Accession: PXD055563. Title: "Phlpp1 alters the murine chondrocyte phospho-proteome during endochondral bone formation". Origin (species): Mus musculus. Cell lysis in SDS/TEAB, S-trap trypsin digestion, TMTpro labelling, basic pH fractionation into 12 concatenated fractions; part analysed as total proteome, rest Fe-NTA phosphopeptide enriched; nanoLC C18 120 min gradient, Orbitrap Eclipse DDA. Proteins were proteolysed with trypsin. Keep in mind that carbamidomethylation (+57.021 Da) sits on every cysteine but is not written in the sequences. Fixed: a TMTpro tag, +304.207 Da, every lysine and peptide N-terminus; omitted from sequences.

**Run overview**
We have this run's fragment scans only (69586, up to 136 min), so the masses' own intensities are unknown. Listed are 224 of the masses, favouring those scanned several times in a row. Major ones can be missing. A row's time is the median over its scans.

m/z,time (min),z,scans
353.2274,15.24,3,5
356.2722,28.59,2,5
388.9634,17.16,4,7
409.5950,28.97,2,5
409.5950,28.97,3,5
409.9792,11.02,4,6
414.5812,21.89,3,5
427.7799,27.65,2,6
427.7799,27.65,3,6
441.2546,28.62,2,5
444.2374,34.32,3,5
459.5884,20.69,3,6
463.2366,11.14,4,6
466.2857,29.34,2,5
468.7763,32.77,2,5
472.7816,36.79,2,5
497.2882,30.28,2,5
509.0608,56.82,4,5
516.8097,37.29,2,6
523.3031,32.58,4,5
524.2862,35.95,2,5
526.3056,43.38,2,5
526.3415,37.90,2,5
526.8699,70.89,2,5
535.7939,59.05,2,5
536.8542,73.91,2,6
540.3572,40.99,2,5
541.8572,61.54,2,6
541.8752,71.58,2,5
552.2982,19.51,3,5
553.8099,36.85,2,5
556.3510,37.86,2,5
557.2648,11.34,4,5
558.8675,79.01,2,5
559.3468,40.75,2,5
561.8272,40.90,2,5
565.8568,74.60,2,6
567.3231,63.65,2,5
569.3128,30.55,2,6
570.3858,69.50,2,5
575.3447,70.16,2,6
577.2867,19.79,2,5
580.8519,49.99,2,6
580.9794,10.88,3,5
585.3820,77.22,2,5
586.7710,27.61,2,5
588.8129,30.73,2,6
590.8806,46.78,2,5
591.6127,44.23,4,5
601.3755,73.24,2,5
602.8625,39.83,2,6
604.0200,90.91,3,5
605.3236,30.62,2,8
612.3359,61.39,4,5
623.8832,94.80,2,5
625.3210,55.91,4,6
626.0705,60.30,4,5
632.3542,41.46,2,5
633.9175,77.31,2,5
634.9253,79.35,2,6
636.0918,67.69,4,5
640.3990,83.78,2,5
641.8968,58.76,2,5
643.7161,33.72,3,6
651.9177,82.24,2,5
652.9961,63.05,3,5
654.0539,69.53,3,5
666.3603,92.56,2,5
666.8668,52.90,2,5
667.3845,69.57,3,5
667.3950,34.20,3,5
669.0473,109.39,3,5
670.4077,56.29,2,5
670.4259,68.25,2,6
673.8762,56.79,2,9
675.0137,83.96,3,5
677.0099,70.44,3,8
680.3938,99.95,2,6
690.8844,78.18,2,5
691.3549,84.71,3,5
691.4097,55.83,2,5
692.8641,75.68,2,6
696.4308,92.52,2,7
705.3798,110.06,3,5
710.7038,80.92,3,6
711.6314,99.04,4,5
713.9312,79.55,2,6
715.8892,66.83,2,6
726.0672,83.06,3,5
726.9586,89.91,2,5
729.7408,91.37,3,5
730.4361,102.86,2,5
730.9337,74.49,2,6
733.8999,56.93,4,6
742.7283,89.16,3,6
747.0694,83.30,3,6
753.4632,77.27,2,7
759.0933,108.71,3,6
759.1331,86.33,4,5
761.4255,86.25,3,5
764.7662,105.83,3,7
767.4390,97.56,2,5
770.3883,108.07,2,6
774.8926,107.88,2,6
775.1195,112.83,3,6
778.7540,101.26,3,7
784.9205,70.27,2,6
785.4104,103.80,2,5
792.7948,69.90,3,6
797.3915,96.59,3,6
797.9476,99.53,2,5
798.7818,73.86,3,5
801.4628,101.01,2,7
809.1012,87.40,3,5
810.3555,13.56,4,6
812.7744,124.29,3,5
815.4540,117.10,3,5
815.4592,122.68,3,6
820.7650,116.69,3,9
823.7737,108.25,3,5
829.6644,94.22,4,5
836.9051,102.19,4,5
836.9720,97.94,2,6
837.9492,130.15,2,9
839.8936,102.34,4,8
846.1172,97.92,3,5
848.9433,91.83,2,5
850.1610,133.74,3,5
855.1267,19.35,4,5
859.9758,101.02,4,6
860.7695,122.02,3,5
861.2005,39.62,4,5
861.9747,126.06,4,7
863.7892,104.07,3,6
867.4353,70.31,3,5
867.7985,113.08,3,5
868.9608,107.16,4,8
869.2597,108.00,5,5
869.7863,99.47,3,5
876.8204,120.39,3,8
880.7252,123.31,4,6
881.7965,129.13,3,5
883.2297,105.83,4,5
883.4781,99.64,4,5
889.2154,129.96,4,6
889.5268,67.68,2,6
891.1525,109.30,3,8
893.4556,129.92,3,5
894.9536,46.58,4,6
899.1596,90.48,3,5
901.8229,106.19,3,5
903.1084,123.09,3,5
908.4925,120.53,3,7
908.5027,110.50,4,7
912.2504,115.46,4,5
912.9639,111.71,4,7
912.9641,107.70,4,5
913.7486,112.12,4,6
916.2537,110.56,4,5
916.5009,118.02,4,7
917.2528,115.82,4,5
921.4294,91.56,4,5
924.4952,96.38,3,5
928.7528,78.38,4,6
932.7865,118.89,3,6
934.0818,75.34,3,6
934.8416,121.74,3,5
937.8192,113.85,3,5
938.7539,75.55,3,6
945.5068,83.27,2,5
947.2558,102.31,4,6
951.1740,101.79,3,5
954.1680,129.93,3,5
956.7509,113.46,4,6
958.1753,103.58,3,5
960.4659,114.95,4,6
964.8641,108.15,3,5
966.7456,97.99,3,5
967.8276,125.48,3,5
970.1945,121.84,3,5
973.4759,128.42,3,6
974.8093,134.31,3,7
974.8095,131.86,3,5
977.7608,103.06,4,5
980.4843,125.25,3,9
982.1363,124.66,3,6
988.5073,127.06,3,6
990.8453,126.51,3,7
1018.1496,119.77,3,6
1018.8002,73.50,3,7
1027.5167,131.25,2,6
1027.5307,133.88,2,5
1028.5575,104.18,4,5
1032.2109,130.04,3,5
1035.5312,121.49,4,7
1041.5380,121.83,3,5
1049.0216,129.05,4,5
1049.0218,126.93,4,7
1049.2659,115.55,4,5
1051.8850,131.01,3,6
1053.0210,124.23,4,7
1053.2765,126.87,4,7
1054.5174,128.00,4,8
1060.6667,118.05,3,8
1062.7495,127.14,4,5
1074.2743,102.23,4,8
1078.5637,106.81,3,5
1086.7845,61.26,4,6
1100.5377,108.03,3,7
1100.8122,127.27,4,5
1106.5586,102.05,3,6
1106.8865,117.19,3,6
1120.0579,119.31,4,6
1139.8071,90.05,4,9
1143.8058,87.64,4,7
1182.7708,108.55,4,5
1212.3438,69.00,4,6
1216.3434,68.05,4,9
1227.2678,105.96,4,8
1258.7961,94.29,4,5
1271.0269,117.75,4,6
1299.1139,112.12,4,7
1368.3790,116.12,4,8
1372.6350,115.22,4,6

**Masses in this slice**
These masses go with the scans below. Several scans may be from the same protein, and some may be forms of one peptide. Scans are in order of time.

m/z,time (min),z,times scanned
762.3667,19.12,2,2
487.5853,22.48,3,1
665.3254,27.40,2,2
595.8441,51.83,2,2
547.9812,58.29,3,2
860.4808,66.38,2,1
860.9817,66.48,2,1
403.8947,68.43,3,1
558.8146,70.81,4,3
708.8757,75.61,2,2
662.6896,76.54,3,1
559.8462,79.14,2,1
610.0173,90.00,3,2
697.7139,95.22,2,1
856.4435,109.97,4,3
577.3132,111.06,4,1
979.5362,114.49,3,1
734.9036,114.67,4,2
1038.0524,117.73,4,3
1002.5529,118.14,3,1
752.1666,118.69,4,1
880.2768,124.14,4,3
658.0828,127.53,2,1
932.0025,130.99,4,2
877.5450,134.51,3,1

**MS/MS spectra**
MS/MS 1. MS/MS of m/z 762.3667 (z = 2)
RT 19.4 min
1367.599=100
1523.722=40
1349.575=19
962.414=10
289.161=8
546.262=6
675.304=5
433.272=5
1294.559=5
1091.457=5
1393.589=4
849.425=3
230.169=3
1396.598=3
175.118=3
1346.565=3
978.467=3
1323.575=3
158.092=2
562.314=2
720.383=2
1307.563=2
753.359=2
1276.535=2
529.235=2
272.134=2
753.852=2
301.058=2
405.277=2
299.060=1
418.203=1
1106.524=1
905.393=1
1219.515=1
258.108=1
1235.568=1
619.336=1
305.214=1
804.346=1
Fragment ions: 175.118: y1 +R, 289.161: y3 +GG, 418.203: y4 +E, 546.262: y5 +Q, 675.304: y6 +E, 804.346: y7 +E, 905.393: y8 +T, 962.414: y9 +G, 1091.457: y10 +E, 433.272: b1 +Q, 562.314: b2 +E, 619.336: b3 +G, 720.383: b4 +T, 849.425: b5 +E, 978.467: b6 +E, 1106.524: b7 +Q, 1235.568: b8 +E, 158.092: y1-NH3, 272.134: y3-NH3, 529.235: y5-NH3, 405.277: a1, 753.359: prec-H2O^2, 753.852: prec-NH3^2, 1523.722: prec, 305.214: cleaved tag
Suggested sequence: QEGTEEQEGGR
ID confidence: 0.99

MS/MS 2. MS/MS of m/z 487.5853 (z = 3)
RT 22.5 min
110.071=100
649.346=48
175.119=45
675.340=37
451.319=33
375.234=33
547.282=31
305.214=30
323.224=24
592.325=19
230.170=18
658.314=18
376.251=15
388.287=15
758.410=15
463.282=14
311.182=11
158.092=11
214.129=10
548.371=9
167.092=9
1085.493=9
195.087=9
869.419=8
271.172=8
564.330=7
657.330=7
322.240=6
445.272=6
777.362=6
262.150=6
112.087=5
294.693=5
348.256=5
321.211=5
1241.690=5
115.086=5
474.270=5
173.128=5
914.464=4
Fragment ions: 175.119: y1 +R, 375.234: y3 +SL, 547.282: y5 +GD, 675.340: y6 +Q, 869.419: y8 +GH, 1085.493: y10 +SE, 376.251: b1 +A, 463.282: b2 +S, 592.325: b3 +E, 649.346: b4 +G, 914.464: b6 +HQ, 158.092: y1-NH3, 271.172: y2-NH3, 657.330: y6-H2O, 658.314: y6-NH3, 445.272: b2-H2O, 348.256: a1, 564.330: a3, 167.092: internal GH-CO, 195.087: internal GH, 110.071: immonium H, 112.087: immonium R-NH3, 305.214: cleaved tag
Suggested sequence: ASEGHQGDSLR
ID confidence: 0.99

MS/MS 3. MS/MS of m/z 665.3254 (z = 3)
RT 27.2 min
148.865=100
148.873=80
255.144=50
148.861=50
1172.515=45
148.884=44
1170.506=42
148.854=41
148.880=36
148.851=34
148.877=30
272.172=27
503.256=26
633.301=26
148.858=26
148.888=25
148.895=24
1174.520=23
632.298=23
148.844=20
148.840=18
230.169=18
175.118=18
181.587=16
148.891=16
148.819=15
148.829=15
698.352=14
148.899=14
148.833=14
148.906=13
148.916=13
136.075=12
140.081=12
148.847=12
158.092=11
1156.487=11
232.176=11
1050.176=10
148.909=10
Fragment ions: nothing assigned
Suggested sequence: unassigned

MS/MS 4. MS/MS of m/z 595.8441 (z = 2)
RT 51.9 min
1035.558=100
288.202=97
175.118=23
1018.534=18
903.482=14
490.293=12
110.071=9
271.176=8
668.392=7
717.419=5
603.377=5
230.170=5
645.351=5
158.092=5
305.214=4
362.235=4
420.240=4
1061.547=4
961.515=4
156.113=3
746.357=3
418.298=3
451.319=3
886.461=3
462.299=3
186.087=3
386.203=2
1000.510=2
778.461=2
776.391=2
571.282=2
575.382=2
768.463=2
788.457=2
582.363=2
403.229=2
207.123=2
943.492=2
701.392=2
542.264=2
Fragment ions: 175.118: y1 +R, 288.202: y2 +L, 403.229: y3 +D, 701.392: y6 +LNA, 362.235: b1 +G, 490.293: b2 +Q, 603.377: b3 +L, 717.419: b4 +N, 788.457: b5 +A, 903.482: b6 +D, 158.092: y1-NH3, 271.176: y2-NH3, 386.203: y3-NH3, 571.282: y5-NH3, 886.461: b6-NH3, 462.299: a2, 575.382: a3, 186.087: internal NA, 305.214: cleaved tag
Suggested sequence: GQLNADLR
ID confidence: 0.99

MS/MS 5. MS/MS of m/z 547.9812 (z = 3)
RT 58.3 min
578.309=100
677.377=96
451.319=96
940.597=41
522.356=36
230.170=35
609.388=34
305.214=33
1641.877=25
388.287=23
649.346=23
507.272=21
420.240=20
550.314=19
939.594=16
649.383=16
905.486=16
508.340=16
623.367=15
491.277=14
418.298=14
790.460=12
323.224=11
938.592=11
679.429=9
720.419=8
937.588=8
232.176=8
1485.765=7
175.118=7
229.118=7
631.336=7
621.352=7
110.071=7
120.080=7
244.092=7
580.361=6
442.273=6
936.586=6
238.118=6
Fragment ions: 451.319: y1 +K, 522.356: y2 +A, 609.388: y3 +S, 420.240: b1 +D, 507.272: b2 +S, 578.309: b3 +A, 677.377: b4 +V, 790.460: b5 +L, 905.486: b6 +D, 720.419: y4-NH3, 550.314: a3, 649.383: a4, 229.118: internal LD, 244.092: internal DQ, 305.214: cleaved tag
Suggested sequence: DSAVLDQSAK
ID confidence: 0.99

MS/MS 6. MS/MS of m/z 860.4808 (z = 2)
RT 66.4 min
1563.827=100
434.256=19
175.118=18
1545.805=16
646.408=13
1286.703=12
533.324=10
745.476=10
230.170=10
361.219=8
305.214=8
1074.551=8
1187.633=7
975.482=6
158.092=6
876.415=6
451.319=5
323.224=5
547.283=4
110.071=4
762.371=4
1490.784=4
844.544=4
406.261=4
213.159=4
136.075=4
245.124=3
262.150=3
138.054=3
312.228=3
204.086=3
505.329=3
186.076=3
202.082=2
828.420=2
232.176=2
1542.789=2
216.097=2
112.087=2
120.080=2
Fragment ions: 175.118: y1 +R, 262.150: y2 +S, 361.219: y3 +V, 547.283: y5 +GE, 762.371: y7 +SQ, 876.415: y8 +N, 975.482: y9 +V, 1074.551: y10 +V, 1187.633: y11 +L, 1286.703: y12 +V, 434.256: b1 +E, 533.324: b2 +V, 646.408: b3 +L, 745.476: b4 +V, 844.544: b5 +V, 158.092: y1-NH3, 245.124: y2-NH3, 406.261: a1, 505.329: a2, 202.082: internal NS, 213.159: internal VL, 216.097: internal SQ, 312.228: internal VLV, 112.087: immonium R-NH3, 305.214: cleaved tag
Suggested sequence: EVLVVNSQGEVSR
ID confidence: 0.99

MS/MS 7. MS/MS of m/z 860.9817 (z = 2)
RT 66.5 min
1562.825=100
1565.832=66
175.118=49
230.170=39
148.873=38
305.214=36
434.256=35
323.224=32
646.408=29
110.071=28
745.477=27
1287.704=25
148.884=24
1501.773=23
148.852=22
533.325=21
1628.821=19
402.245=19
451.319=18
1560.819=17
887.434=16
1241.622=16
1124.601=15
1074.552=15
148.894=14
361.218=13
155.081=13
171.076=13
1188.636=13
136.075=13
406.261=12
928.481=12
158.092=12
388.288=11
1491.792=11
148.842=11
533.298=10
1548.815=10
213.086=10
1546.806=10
Fragment ions: 175.118: y1 +R, 361.218: y3 +VS, 1074.552: y10, 434.256: b1 +E, 533.325: b2 +V, 646.408: b3 +L, 745.477: b4 +V, 158.092: y1-NH3, 406.261: a1, 305.214: cleaved tag
Suggested sequence: EVLVVNSQGEVSR with an M+1 precursor
ID confidence: 0.98

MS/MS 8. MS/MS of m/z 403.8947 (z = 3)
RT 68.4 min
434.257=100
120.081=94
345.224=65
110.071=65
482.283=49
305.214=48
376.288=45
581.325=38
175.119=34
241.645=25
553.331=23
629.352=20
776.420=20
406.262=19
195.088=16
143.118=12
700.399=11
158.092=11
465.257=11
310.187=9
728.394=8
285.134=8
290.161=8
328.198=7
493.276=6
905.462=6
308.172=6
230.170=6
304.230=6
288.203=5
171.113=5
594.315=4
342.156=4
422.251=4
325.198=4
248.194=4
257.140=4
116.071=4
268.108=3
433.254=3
Fragment ions: 175.119: y1 +R, 288.203: y2 +L, 345.224: y3 +G, 482.283: y4 +H, 241.645: y4^2, 629.352: y5 +F, 776.420: y6 +F, 434.257: b1 +E, 581.325: b2 +F, 728.394: b3 +F, 158.092: y1-NH3, 328.198: y3-NH3, 465.257: y4-NH3, 406.262: a1, 553.331: a2, 700.399: a3, 143.118: internal GL-CO, 171.113: internal GL, 195.088: internal HG, 257.140: internal FH-CO, 285.134: internal FH, 308.172: internal HGL, 342.156: internal FHG, 110.071: immonium H, 120.081: immonium F, 305.214: cleaved tag
Suggested sequence: EFFHGLR
ID confidence: 0.99

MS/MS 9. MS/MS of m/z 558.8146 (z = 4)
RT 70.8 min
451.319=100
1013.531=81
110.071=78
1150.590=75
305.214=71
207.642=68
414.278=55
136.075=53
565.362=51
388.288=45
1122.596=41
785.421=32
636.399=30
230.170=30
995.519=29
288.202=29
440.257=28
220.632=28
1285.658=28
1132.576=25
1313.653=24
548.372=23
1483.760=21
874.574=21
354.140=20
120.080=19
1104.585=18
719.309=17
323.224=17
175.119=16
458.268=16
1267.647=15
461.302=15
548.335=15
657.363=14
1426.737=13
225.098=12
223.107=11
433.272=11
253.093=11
Fragment ions: 451.319: y1 +K, 565.362: y2 +N, 636.399: y3 +A, 458.268: b1 +H(+15.99), 657.363: b3 +QA, 785.421: b4 +Q, 1013.531: b6 +ID, 1150.590: b7 +H, 1313.653: b8 +Y, 1426.737: b9 +L, 1483.760: b10 +G, 548.335: y2-NH3, 995.519: b6-H2O, 1132.576: b7-H2O, 1122.596: a7, 1285.658: a8, 225.098: internal DH-CO, 253.093: internal DH, 110.071: immonium H, 136.075: immonium Y, 305.214: cleaved tag
Suggested sequence: H(+15.99)QAQIDHYLGLANK
ID confidence: 0.90

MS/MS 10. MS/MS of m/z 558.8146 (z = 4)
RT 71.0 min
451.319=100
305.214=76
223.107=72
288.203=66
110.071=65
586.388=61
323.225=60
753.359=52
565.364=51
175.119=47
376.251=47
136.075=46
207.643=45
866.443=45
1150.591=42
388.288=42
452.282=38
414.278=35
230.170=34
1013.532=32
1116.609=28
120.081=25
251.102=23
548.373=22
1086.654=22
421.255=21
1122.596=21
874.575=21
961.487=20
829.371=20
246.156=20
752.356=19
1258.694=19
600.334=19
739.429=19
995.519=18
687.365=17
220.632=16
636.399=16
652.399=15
Fragment ions: 451.319: y1 +K, 565.364: y2 +N, 636.399: y3 +A, 1013.532: b6, 1150.591: b7 +H, 995.519: b6-H2O, 1122.596: a7, 110.071: immonium H, 136.075: immonium Y, 305.214: cleaved tag
Suggested sequence: H(+15.99)QAQIDHYLGLANK
ID confidence: 0.35

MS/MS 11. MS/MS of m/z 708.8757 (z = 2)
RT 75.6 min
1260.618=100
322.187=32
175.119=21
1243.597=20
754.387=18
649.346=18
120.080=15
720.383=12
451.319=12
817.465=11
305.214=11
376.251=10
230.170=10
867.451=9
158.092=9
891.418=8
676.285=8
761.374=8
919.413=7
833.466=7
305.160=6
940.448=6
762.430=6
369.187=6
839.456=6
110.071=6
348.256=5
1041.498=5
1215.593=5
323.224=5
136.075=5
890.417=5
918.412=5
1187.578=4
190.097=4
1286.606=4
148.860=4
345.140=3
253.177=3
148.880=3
Fragment ions: 175.119: y1 +R, 322.187: y2 +F, 754.387: y6, 940.448: y8 +GE, 1041.498: y9 +T, 376.251: b1 +A, 720.383: b5, 867.451: b6 +F, 158.092: y1-NH3, 305.160: y2-NH3, 369.187: y6-NH3^2, 348.256: a1, 839.456: a6, 345.140: internal TGEG, 120.080: immonium F, 305.214: cleaved tag
Suggested sequence: ATGEGFVEFR
ID confidence: 0.99

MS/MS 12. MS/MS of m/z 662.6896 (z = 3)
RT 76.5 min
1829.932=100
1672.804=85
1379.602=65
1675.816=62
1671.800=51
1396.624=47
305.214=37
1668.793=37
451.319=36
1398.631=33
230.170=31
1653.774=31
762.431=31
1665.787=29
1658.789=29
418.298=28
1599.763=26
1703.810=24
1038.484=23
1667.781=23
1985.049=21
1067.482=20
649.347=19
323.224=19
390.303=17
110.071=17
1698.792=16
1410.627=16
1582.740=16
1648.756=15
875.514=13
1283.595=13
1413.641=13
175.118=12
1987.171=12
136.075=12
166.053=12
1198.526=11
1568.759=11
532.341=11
Fragment ions: nothing assigned
Suggested sequence: unassigned

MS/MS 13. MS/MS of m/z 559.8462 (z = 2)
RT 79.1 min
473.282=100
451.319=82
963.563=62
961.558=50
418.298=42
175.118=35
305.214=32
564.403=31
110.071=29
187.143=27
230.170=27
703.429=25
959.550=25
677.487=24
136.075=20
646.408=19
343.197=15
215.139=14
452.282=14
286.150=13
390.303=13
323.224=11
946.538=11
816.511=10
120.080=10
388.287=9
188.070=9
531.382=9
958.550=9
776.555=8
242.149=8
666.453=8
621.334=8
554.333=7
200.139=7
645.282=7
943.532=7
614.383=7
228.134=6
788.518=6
Fragment ions: 175.118: y1 +R, 473.282: y4 +GLQ, 418.298: b1 +L, 531.382: b2 +L, 646.408: b3 +D, 703.429: b4 +G, 816.511: b5 +L, 286.150: y2-NH3, 390.303: a1, 788.518: a5, 305.214: cleaved tag
Suggested sequence: LLDGLQR
ID confidence: 0.65
Also possible: LLDGIQR 0.30

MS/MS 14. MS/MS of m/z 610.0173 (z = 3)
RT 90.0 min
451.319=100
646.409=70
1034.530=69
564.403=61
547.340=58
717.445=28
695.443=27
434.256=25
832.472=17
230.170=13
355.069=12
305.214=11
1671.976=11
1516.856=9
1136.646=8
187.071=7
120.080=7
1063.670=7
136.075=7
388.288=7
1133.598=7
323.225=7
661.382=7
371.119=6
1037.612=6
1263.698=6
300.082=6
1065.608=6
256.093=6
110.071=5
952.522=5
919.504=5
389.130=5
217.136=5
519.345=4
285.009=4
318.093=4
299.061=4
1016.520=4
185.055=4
Fragment ions: 451.319: y1 +K, 564.403: y2 +L, 695.443: y3 +M, 434.256: b1 +E, 547.340: b2 +I, 646.409: b3 +V, 717.445: b4 +A, 832.472: b5 +D, 919.504: b6 +S, 1034.530: b7 +D, 1133.598: b8 +V, 1263.698: y9-H2O, 1016.520: b7-H2O, 519.345: a2, 187.071: internal AD, 300.082: internal DSD-H2O, 318.093: internal DSD, 389.130: internal ADSD, 305.214: cleaved tag
Suggested sequence: EIVADSDVMLK
ID confidence: 0.99

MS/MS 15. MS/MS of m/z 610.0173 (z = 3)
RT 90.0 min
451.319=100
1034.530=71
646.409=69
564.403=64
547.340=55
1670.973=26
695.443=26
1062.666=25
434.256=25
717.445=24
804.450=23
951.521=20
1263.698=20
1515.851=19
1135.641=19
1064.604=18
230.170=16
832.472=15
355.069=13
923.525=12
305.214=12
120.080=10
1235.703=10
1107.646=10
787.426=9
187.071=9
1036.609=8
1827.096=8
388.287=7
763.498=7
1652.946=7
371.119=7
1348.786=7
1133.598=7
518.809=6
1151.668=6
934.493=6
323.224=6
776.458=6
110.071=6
Same precursor as scan 14 and at about the same time. The peaks in common include that scan's b3, b4, b5, b7, b8, y1, y2 and y3.
Fragment ions: 451.319: y1 +K, 564.403: y2 +L, 695.443: y3 +M, 434.256: b1 +E, 547.340: b2 +I, 646.409: b3 +V, 717.445: b4 +A, 832.472: b5 +D, 1034.530: b7 +SD, 1133.598: b8 +V, 1263.698: y9-H2O, 187.071: internal AD, 305.214: cleaved tag
Suggested sequence: EIVADSDVMLK
ID confidence: 0.99
Looks chimeric with: RDVEFLAQLK/3 at m/z 609.70, with 763.498: y4, 804.450: b4, 951.521: b5, 1064.604: b6, 1135.641: b7

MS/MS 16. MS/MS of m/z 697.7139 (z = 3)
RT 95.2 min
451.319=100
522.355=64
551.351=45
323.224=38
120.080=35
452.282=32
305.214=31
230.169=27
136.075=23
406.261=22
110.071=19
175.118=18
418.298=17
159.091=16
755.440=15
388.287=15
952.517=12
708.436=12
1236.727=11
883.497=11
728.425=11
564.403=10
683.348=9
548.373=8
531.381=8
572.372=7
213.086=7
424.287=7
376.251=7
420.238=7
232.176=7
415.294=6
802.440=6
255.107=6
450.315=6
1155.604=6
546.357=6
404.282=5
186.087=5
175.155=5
Fragment ions: 451.319: y1 +K, 522.355: y2 +A, 708.436: y3 +W, 452.282: b1 +F, 551.351: b2 +V, 755.440: b4 +FG, 883.497: b5 +Q, 1155.604: b9, 952.517: b6-H2O, 424.287: a1, 186.087: internal GQ, 120.080: immonium F, 159.091: immonium W, 305.214: cleaved tag
Suggested sequence: FVFGQSGAGNNWAK
ID confidence: 0.99

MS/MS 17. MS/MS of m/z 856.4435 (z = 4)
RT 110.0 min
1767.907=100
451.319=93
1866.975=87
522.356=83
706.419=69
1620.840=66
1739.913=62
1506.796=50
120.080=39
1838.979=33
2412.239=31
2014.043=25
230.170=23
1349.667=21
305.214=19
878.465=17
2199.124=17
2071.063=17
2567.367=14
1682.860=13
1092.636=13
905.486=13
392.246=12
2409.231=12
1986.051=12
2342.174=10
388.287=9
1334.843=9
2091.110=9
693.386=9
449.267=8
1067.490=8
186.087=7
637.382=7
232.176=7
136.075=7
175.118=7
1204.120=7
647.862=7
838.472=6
Fragment ions: 451.319: y1 +K, 522.356: y2 +A, 838.472: y4 +NW(+15.99), 392.246: b1 +S, 449.267: b2 +G, 693.386: b4 +PF, 878.465: b6 +GQ, 647.862: b9^2 +IFR, 1506.796: b11 +PD, 1620.840: b12 +N, 1767.907: b13 +F, 1866.975: b14 +V, 2014.043: b15 +F, 2071.063: b16 +G, 2199.124: b17 +Q, 706.419: y3-H2O, 1739.913: a13, 1838.979: a14, 1986.051: a15, 186.087: internal GQ, 120.080: immonium F, 305.214: cleaved tag
Suggested sequence: SGPFGQIFRPDNFVFGQSGAGNNW(+15.99)AK
ID confidence: 0.75

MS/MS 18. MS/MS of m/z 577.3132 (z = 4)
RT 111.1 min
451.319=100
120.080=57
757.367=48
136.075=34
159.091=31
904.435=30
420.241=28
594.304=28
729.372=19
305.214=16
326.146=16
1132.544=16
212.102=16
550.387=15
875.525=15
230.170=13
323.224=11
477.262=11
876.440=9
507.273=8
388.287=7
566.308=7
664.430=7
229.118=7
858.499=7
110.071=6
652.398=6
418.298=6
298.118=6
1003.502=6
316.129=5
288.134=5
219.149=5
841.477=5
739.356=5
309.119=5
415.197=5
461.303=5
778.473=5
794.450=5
Fragment ions: 451.319: y1 +K, 550.387: y2 +V, 664.430: y3 +N, 778.473: y4 +N, 875.525: y5 +P, 420.241: b1 +N(+0.98), 507.273: b2 +S, 594.304: b3 +S, 757.367: b4 +Y, 904.435: b5 +F, 1003.502: b6 +V, 1132.544: b7 +E, 858.499: y5-NH3, 739.356: b4-H2O, 566.308: a3, 729.372: a4, 876.440: a5, 212.102: internal PN, 229.118: internal VE, 288.134: internal EW-CO, 298.118: internal EW-H2O, 316.129: internal EW, 326.146: internal PNN, 415.197: internal VEW, 120.080: immonium F, 136.075: immonium Y, 159.091: immonium W, 305.214: cleaved tag
Suggested sequence: N(+0.98)SSYFVEWIPNNVK
ID confidence: 0.99

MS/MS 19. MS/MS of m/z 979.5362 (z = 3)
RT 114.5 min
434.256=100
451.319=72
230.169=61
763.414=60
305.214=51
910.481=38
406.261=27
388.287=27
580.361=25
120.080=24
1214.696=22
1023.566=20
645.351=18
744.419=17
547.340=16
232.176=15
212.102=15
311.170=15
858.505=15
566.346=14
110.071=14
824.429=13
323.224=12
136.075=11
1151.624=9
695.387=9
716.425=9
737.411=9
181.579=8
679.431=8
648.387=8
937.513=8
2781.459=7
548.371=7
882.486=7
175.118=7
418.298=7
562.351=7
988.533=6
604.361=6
Fragment ions: 451.319: y1 +K, 580.361: y2 +E, 695.387: y3 +D, 824.429: y4 +E, 937.513: y5 +L, 434.256: b1 +E, 547.340: b2 +L, 648.387: b3 +T, 763.414: b4 +D, 910.481: b5 +F, 1023.566: b6 +L, 1151.624: b7 +Q, 562.351: y2-H2O, 406.261: a1, 882.486: a5, 120.080: immonium F, 305.214: cleaved tag
Suggested sequence: ELTDFLQAETDKLEDEK
ID confidence: 0.99

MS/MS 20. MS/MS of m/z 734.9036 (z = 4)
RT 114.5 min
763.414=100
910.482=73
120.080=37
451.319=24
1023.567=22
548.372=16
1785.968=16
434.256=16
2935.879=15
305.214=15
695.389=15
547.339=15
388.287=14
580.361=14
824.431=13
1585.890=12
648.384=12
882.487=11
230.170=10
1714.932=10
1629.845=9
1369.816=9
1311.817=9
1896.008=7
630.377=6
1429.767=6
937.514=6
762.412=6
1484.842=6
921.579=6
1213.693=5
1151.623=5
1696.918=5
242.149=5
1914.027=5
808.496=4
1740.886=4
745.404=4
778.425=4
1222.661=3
The same neutral mass as scan 19, at another charge and at about the same time. Recurring here: that scan's b5, b6, b7, y1, y2, y3, y4 and y5.
Fragment ions: 451.319: y1 +K, 580.361: y2 +E, 695.389: y3 +D, 824.431: y4 +E, 937.514: y5 +L, 1369.816: y6 +K, 1484.842: y7 +D, 1585.890: y8 +T, 1714.932: y9 +E, 1785.968: y10 +A, 1914.027: y11 +Q, 434.256: b1 +E, 547.339: b2 +L, 648.384: b3 +T, 763.414: b4 +D, 910.482: b5 +F, 1023.567: b6 +L, 1151.623: b7 +Q, 1222.661: b8 +A, 1696.918: y9-H2O, 1896.008: y11-H2O, 630.377: b3-H2O, 745.404: b4-H2O, 882.487: a5, 242.149: internal LQ, 778.425: internal ETDK, 120.080: immonium F, 305.214: cleaved tag
Suggested sequence: ELTDFLQAETDKLEDEK
ID confidence: 0.99

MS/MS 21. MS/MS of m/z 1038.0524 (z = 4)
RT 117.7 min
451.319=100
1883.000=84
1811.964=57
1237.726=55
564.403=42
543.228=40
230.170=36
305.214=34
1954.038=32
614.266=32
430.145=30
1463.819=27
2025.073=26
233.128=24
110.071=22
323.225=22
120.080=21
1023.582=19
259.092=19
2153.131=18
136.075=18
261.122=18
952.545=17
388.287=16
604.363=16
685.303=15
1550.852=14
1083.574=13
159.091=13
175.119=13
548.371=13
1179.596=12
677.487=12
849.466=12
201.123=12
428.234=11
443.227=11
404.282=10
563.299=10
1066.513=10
Fragment ions: 451.319: y1 +K, 564.403: y2 +I, 677.487: y3 +L, 952.545: y5 +CD, 1023.582: y6 +A, 563.299: b2 +EE, 1237.726: b5 +IKE, 1463.819: b7 +PE, 1550.852: b8 +S, 849.466: b9^2 +F, 1811.964: b10 +N, 1883.000: b11 +A, 1954.038: b12 +A, 2025.073: b13 +A, 2153.131: b14 +Q, 201.123: internal IS, 233.128: internal PY-CO, 261.122: internal PY, 120.080: immonium F, 136.075: immonium Y, 305.214: cleaved tag
Suggested sequence: EEIKEPESFNAAAQEAEAPYISIACDLIK
ID confidence: 0.99

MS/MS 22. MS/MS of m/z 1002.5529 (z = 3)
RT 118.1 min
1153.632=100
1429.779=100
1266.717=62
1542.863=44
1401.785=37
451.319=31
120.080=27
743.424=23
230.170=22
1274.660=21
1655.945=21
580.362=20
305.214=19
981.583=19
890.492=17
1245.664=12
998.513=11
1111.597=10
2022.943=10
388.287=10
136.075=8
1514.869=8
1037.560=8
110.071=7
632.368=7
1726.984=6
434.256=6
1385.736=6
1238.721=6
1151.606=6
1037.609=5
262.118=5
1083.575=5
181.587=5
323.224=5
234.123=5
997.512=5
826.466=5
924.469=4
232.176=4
Fragment ions: 451.319: y1 +K, 580.362: y2 +E, 743.424: y3 +Y, 890.492: y4 +F, 1037.560: y5 +F, 1151.606: y6 +N, 434.256: b1 +E, 981.583: b3 +KD, 1153.632: b5 +GD, 1266.717: b6 +L, 1429.779: b7 +Y, 1542.863: b8 +I, 1655.945: b9 +L, 1726.984: b10 +A, 1238.721: a6, 1401.785: a7, 1514.869: a8, 234.123: internal NF-CO, 262.118: internal NF, 120.080: immonium F, 136.075: immonium Y, 305.214: cleaved tag
Suggested sequence: EKDGDLYILAQNFFYEK
ID confidence: 0.99

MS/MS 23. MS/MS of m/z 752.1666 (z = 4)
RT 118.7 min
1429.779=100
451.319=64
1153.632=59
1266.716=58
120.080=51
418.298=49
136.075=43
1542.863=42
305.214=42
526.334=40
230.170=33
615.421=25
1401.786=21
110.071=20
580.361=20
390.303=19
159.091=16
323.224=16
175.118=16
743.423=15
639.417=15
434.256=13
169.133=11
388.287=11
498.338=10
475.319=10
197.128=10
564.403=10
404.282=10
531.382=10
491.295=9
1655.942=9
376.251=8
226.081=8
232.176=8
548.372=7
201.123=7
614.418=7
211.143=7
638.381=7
Same neutral mass as scan 22, at another charge. Shared peaks include scan 22's b5, b6, b7, b8, b9, y1, y2 and y3.
Fragment ions: 451.319: y1 +K, 580.361: y2 +E, 743.423: y3 +Y, 434.256: b1 +E, 491.295: b3^2 +KD, 1153.632: b5 +GD, 1266.716: b6 +L, 1429.779: b7 +Y, 1542.863: b8 +I, 1655.942: b9 +L, 1401.786: a7, 120.080: immonium F, 136.075: immonium Y, 305.214: cleaved tag
Suggested sequence: EKDGDLYILAQNFFYEK
ID confidence: 0.99

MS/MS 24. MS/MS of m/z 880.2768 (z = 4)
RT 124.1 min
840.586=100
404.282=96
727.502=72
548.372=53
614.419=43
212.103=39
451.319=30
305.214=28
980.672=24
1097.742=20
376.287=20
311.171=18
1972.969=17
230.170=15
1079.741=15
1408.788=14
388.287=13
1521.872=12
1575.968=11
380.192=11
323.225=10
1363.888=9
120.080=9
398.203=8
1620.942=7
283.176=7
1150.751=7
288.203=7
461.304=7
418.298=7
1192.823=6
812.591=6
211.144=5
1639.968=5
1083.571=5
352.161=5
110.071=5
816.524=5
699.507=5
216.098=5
Fragment ions: 451.319: y1 +K, 548.372: y2 +P, 980.672: y3 +K, 1079.741: y4 +V, 1192.823: y5 +I, 1363.888: y7 +GN, 1639.968: y9 +EM(+15.99), 404.282: b1 +V, 614.419: b3 +PL, 727.502: b4 +L, 840.586: b5 +L, 1150.751: b8 +PNV, 1575.968: y9-CH4SO, 1620.942: b13-NH3, 376.287: a1, 699.507: a4, 812.591: a5, 211.144: internal PL, 212.103: internal PN, 216.098: internal SQ, 311.171: internal PNV, 398.203: internal PNVS, 305.214: cleaved tag
Suggested sequence: VPLLLPNVSALESQIEM(+15.99)GNIVKPK
ID confidence: 0.99

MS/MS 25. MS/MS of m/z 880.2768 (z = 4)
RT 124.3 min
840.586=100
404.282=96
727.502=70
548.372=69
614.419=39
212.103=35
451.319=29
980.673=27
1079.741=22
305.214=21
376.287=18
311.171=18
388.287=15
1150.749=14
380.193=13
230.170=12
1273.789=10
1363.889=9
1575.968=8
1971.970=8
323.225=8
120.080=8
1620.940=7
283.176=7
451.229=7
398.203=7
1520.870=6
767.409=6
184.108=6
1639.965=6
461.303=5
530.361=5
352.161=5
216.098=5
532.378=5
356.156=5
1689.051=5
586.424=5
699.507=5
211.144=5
Same precursor as scan 24 and at about the same time. The peaks in common include scan 24's b5, b8, y1, y2, y3, y4, y7 and y9.
Fragment ions: 451.319: y1 +K, 548.372: y2 +P, 980.673: y3 +K, 1079.741: y4 +V, 1363.889: y7 +GNI, 1639.965: y9 +EM(+15.99), 404.282: b1 +V, 614.419: b3 +PL, 727.502: b4 +L, 840.586: b5 +L, 1150.749: b8 +PNV, 530.361: y2-H2O, 1575.968: y9-CH4SO, 1689.051: y10-CH4SO, 1620.940: b13-NH3, 376.287: a1, 586.424: a3, 699.507: a4, 184.108: internal PN-CO, 211.144: internal PL, 212.103: internal PN, 216.098: internal SQ, 311.171: internal PNV, 398.203: internal PNVS, 532.378: internal VK, 305.214: cleaved tag
Suggested sequence: VPLLLPNVSALESQIEM(+15.99)GNIVKPK
ID confidence: 0.90

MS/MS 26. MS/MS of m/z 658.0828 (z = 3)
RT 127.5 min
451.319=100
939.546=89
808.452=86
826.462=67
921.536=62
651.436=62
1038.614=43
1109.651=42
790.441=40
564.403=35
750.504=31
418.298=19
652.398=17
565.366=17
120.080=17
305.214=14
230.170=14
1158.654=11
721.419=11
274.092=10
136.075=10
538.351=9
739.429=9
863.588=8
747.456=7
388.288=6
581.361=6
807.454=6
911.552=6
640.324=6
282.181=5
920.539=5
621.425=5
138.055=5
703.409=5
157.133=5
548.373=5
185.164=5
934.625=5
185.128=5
Fragment ions: 451.319: y1 +K, 564.403: y2 +L, 651.436: y3 +S, 750.504: y4 +V, 863.588: y5 +I, 934.625: y6 +A, 418.298: b1 +L, 565.366: b2 +F, 652.398: b3 +S, 739.429: b4 +S, 826.462: b5 +S, 939.546: b6 +L, 1038.614: b7 +V, 1109.651: b8 +A, 721.419: b4-H2O, 808.452: b5-H2O, 921.536: b6-H2O, 911.552: a6, 157.133: internal AI-CO, 185.128: internal AI, 120.080: immonium F, 305.214: cleaved tag
Suggested sequence: LFSSSLVAIVSLK
ID confidence: 0.99

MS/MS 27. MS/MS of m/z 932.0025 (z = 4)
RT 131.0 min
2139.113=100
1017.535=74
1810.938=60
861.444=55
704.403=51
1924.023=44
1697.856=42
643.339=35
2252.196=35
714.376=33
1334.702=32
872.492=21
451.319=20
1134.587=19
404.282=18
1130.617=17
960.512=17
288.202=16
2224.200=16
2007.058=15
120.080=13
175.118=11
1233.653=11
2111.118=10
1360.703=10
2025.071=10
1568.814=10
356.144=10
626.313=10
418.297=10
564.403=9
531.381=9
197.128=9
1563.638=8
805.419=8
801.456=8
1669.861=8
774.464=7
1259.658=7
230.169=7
Fragment ions: 175.118: y1 +R, 288.202: y2 +L, 643.339: y5 +PEE, 714.376: y6 +A, 861.444: y7 +F, 960.512: y8 +V, 1017.535: y9 +G, 1130.617: y10 +L, 1259.658: y11 +E, 1360.703: y12 +T, 404.282: b1 +V, 704.403: b3 +WN, 801.456: b4 +P, 872.492: b5 +A, 1134.587: b7 +FD, 1233.653: b8 +V, 1334.702: b9 +T, 1568.814: b11 +PH, 1697.856: b12 +E, 1810.938: b13 +L, 1924.023: b14 +I, 2025.071: b15 +T, 2139.113: b17 +GG, 2252.196: b18 +I, 626.313: y5-NH3, 2007.058: b15-H2O, 1669.861: a12, 2111.118: a17, 2224.200: a18, 356.144: internal PEE, 120.080: immonium F
Suggested sequence: VWNPAFDVTPHELITGGIITELGVFAPEELR
ID confidence: 0.99

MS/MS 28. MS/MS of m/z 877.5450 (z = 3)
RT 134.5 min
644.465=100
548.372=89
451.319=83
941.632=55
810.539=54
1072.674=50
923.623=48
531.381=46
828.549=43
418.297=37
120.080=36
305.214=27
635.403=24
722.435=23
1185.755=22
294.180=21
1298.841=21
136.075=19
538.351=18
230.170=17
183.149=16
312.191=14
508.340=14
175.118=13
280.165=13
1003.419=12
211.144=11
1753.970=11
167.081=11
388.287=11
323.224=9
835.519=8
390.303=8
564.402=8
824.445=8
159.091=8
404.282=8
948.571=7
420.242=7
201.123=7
Fragment ions: 451.319: y1 +K, 548.372: y2 +P, 635.403: y3 +S, 722.435: y4 +S, 835.519: y5 +L, 418.297: b1 +I, 531.381: b2 +I, 644.465: b3 +L, 828.549: b5 +PS, 941.632: b6 +L, 1072.674: b7 +M, 1185.755: b8 +L, 1298.841: b9 +L, 810.539: b5-H2O, 923.623: b6-H2O, 390.303: a1, 183.149: internal LP-CO, 201.123: internal SL, 211.144: internal LP, 294.180: internal PLT-H2O, 312.191: internal PLT, 159.091: immonium W, 305.214: cleaved tag
Suggested sequence: IILPSLMLLPLTWLSSPK
ID confidence: 0.99

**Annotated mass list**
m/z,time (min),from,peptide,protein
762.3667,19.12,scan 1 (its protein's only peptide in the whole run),QEGTEEQEGGR,Ptpn21 (rests on one peptide)
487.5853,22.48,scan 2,ASEGHQGDSLR,Bptf
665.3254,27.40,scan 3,unknown,-
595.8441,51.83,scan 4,GQLNADLR,Tubb2a (or a close relative)
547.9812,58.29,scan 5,DSAVLDQSAK,Rab11fip5
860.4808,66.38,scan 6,EVLVVNSQGEVSR,Bptf
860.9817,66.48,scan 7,EVLVVNSQGEVSR with an M+1 precursor,Bptf
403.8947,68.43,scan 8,EFFHGLR,Rbm12
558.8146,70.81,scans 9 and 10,H(+15.99)QAQIDHYLGLANK,Rtn4
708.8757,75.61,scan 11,ATGEGFVEFR,Rbm12
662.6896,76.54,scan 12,unknown,-
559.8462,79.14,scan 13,LLDGLQR (I or L uncertain),Map1s (or a close relative)
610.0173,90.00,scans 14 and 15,EIVADSDVMLK,Nt5c3a
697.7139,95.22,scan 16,FVFGQSGAGNNWAK,Tubb2a (or a close relative)
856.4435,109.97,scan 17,SGPFGQIFRPDNFVFGQSGAGNNW(+15.99)AK (uncertain),"Tubb2a (or a close relative), if the peptide is right"
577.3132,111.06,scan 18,N(+0.98)SSYFVEWIPNNVK,Tubb2a (or a close relative)
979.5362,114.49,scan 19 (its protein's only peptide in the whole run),ELTDFLQAETDKLEDEK,Fosl1 (rests on one peptide)
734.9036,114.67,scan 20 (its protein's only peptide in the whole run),ELTDFLQAETDKLEDEK,Fosl1 (rests on one peptide)
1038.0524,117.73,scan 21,EEIKEPESFNAAAQEAEAPYISIACDLIK,Rtn4
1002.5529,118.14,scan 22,EKDGDLYILAQNFFYEK,Hs2st1
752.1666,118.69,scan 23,EKDGDLYILAQNFFYEK,Hs2st1
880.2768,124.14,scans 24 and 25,VPLLLPNVSALESQIEM(+15.99)GNIVKPK,Rtn4
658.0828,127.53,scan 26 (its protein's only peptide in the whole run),LFSSSLVAIVSLK,Wipi2 (rests on one peptide)
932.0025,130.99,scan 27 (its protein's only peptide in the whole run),VWNPAFDVTPHELITGGIITELGVFAPEELR,Mri1 (rests on one peptide)
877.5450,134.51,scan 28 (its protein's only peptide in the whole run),IILPSLMLLPLTWLSSPK,Mtnd4 (rests on one peptide)

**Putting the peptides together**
- Scans 2, 6 and 7: 2 peptides of Bromodomain PHD finger transcription factor (Bptf, A2A654). These scans cover residues 823-835 and 1239-1249 of its 3036 residues.
- Scans 4, 16 and 18: 3 peptides of Tubulin beta-2A chain (Tubb2a, Q7TMM9). These scans cover residues 90-103, 244-251 and 337-350 of its 445 residues. Each could also come from a close relative. Scan 17 may belong here too.
- Scans 8 and 11: 2 peptides of RNA-binding protein 12 (Rbm12, Q8R4X3). These scans cover residues 322-328 and 470-479 of its 992 residues.
- Scans 9, 21, 24 and 25: 3 peptides of Reticulon-4 (Rtn4, Q99P72). These scans cover residues 653-681, 918-941 and 1128-1141 of its 1162 residues. Scan 10 may belong here too.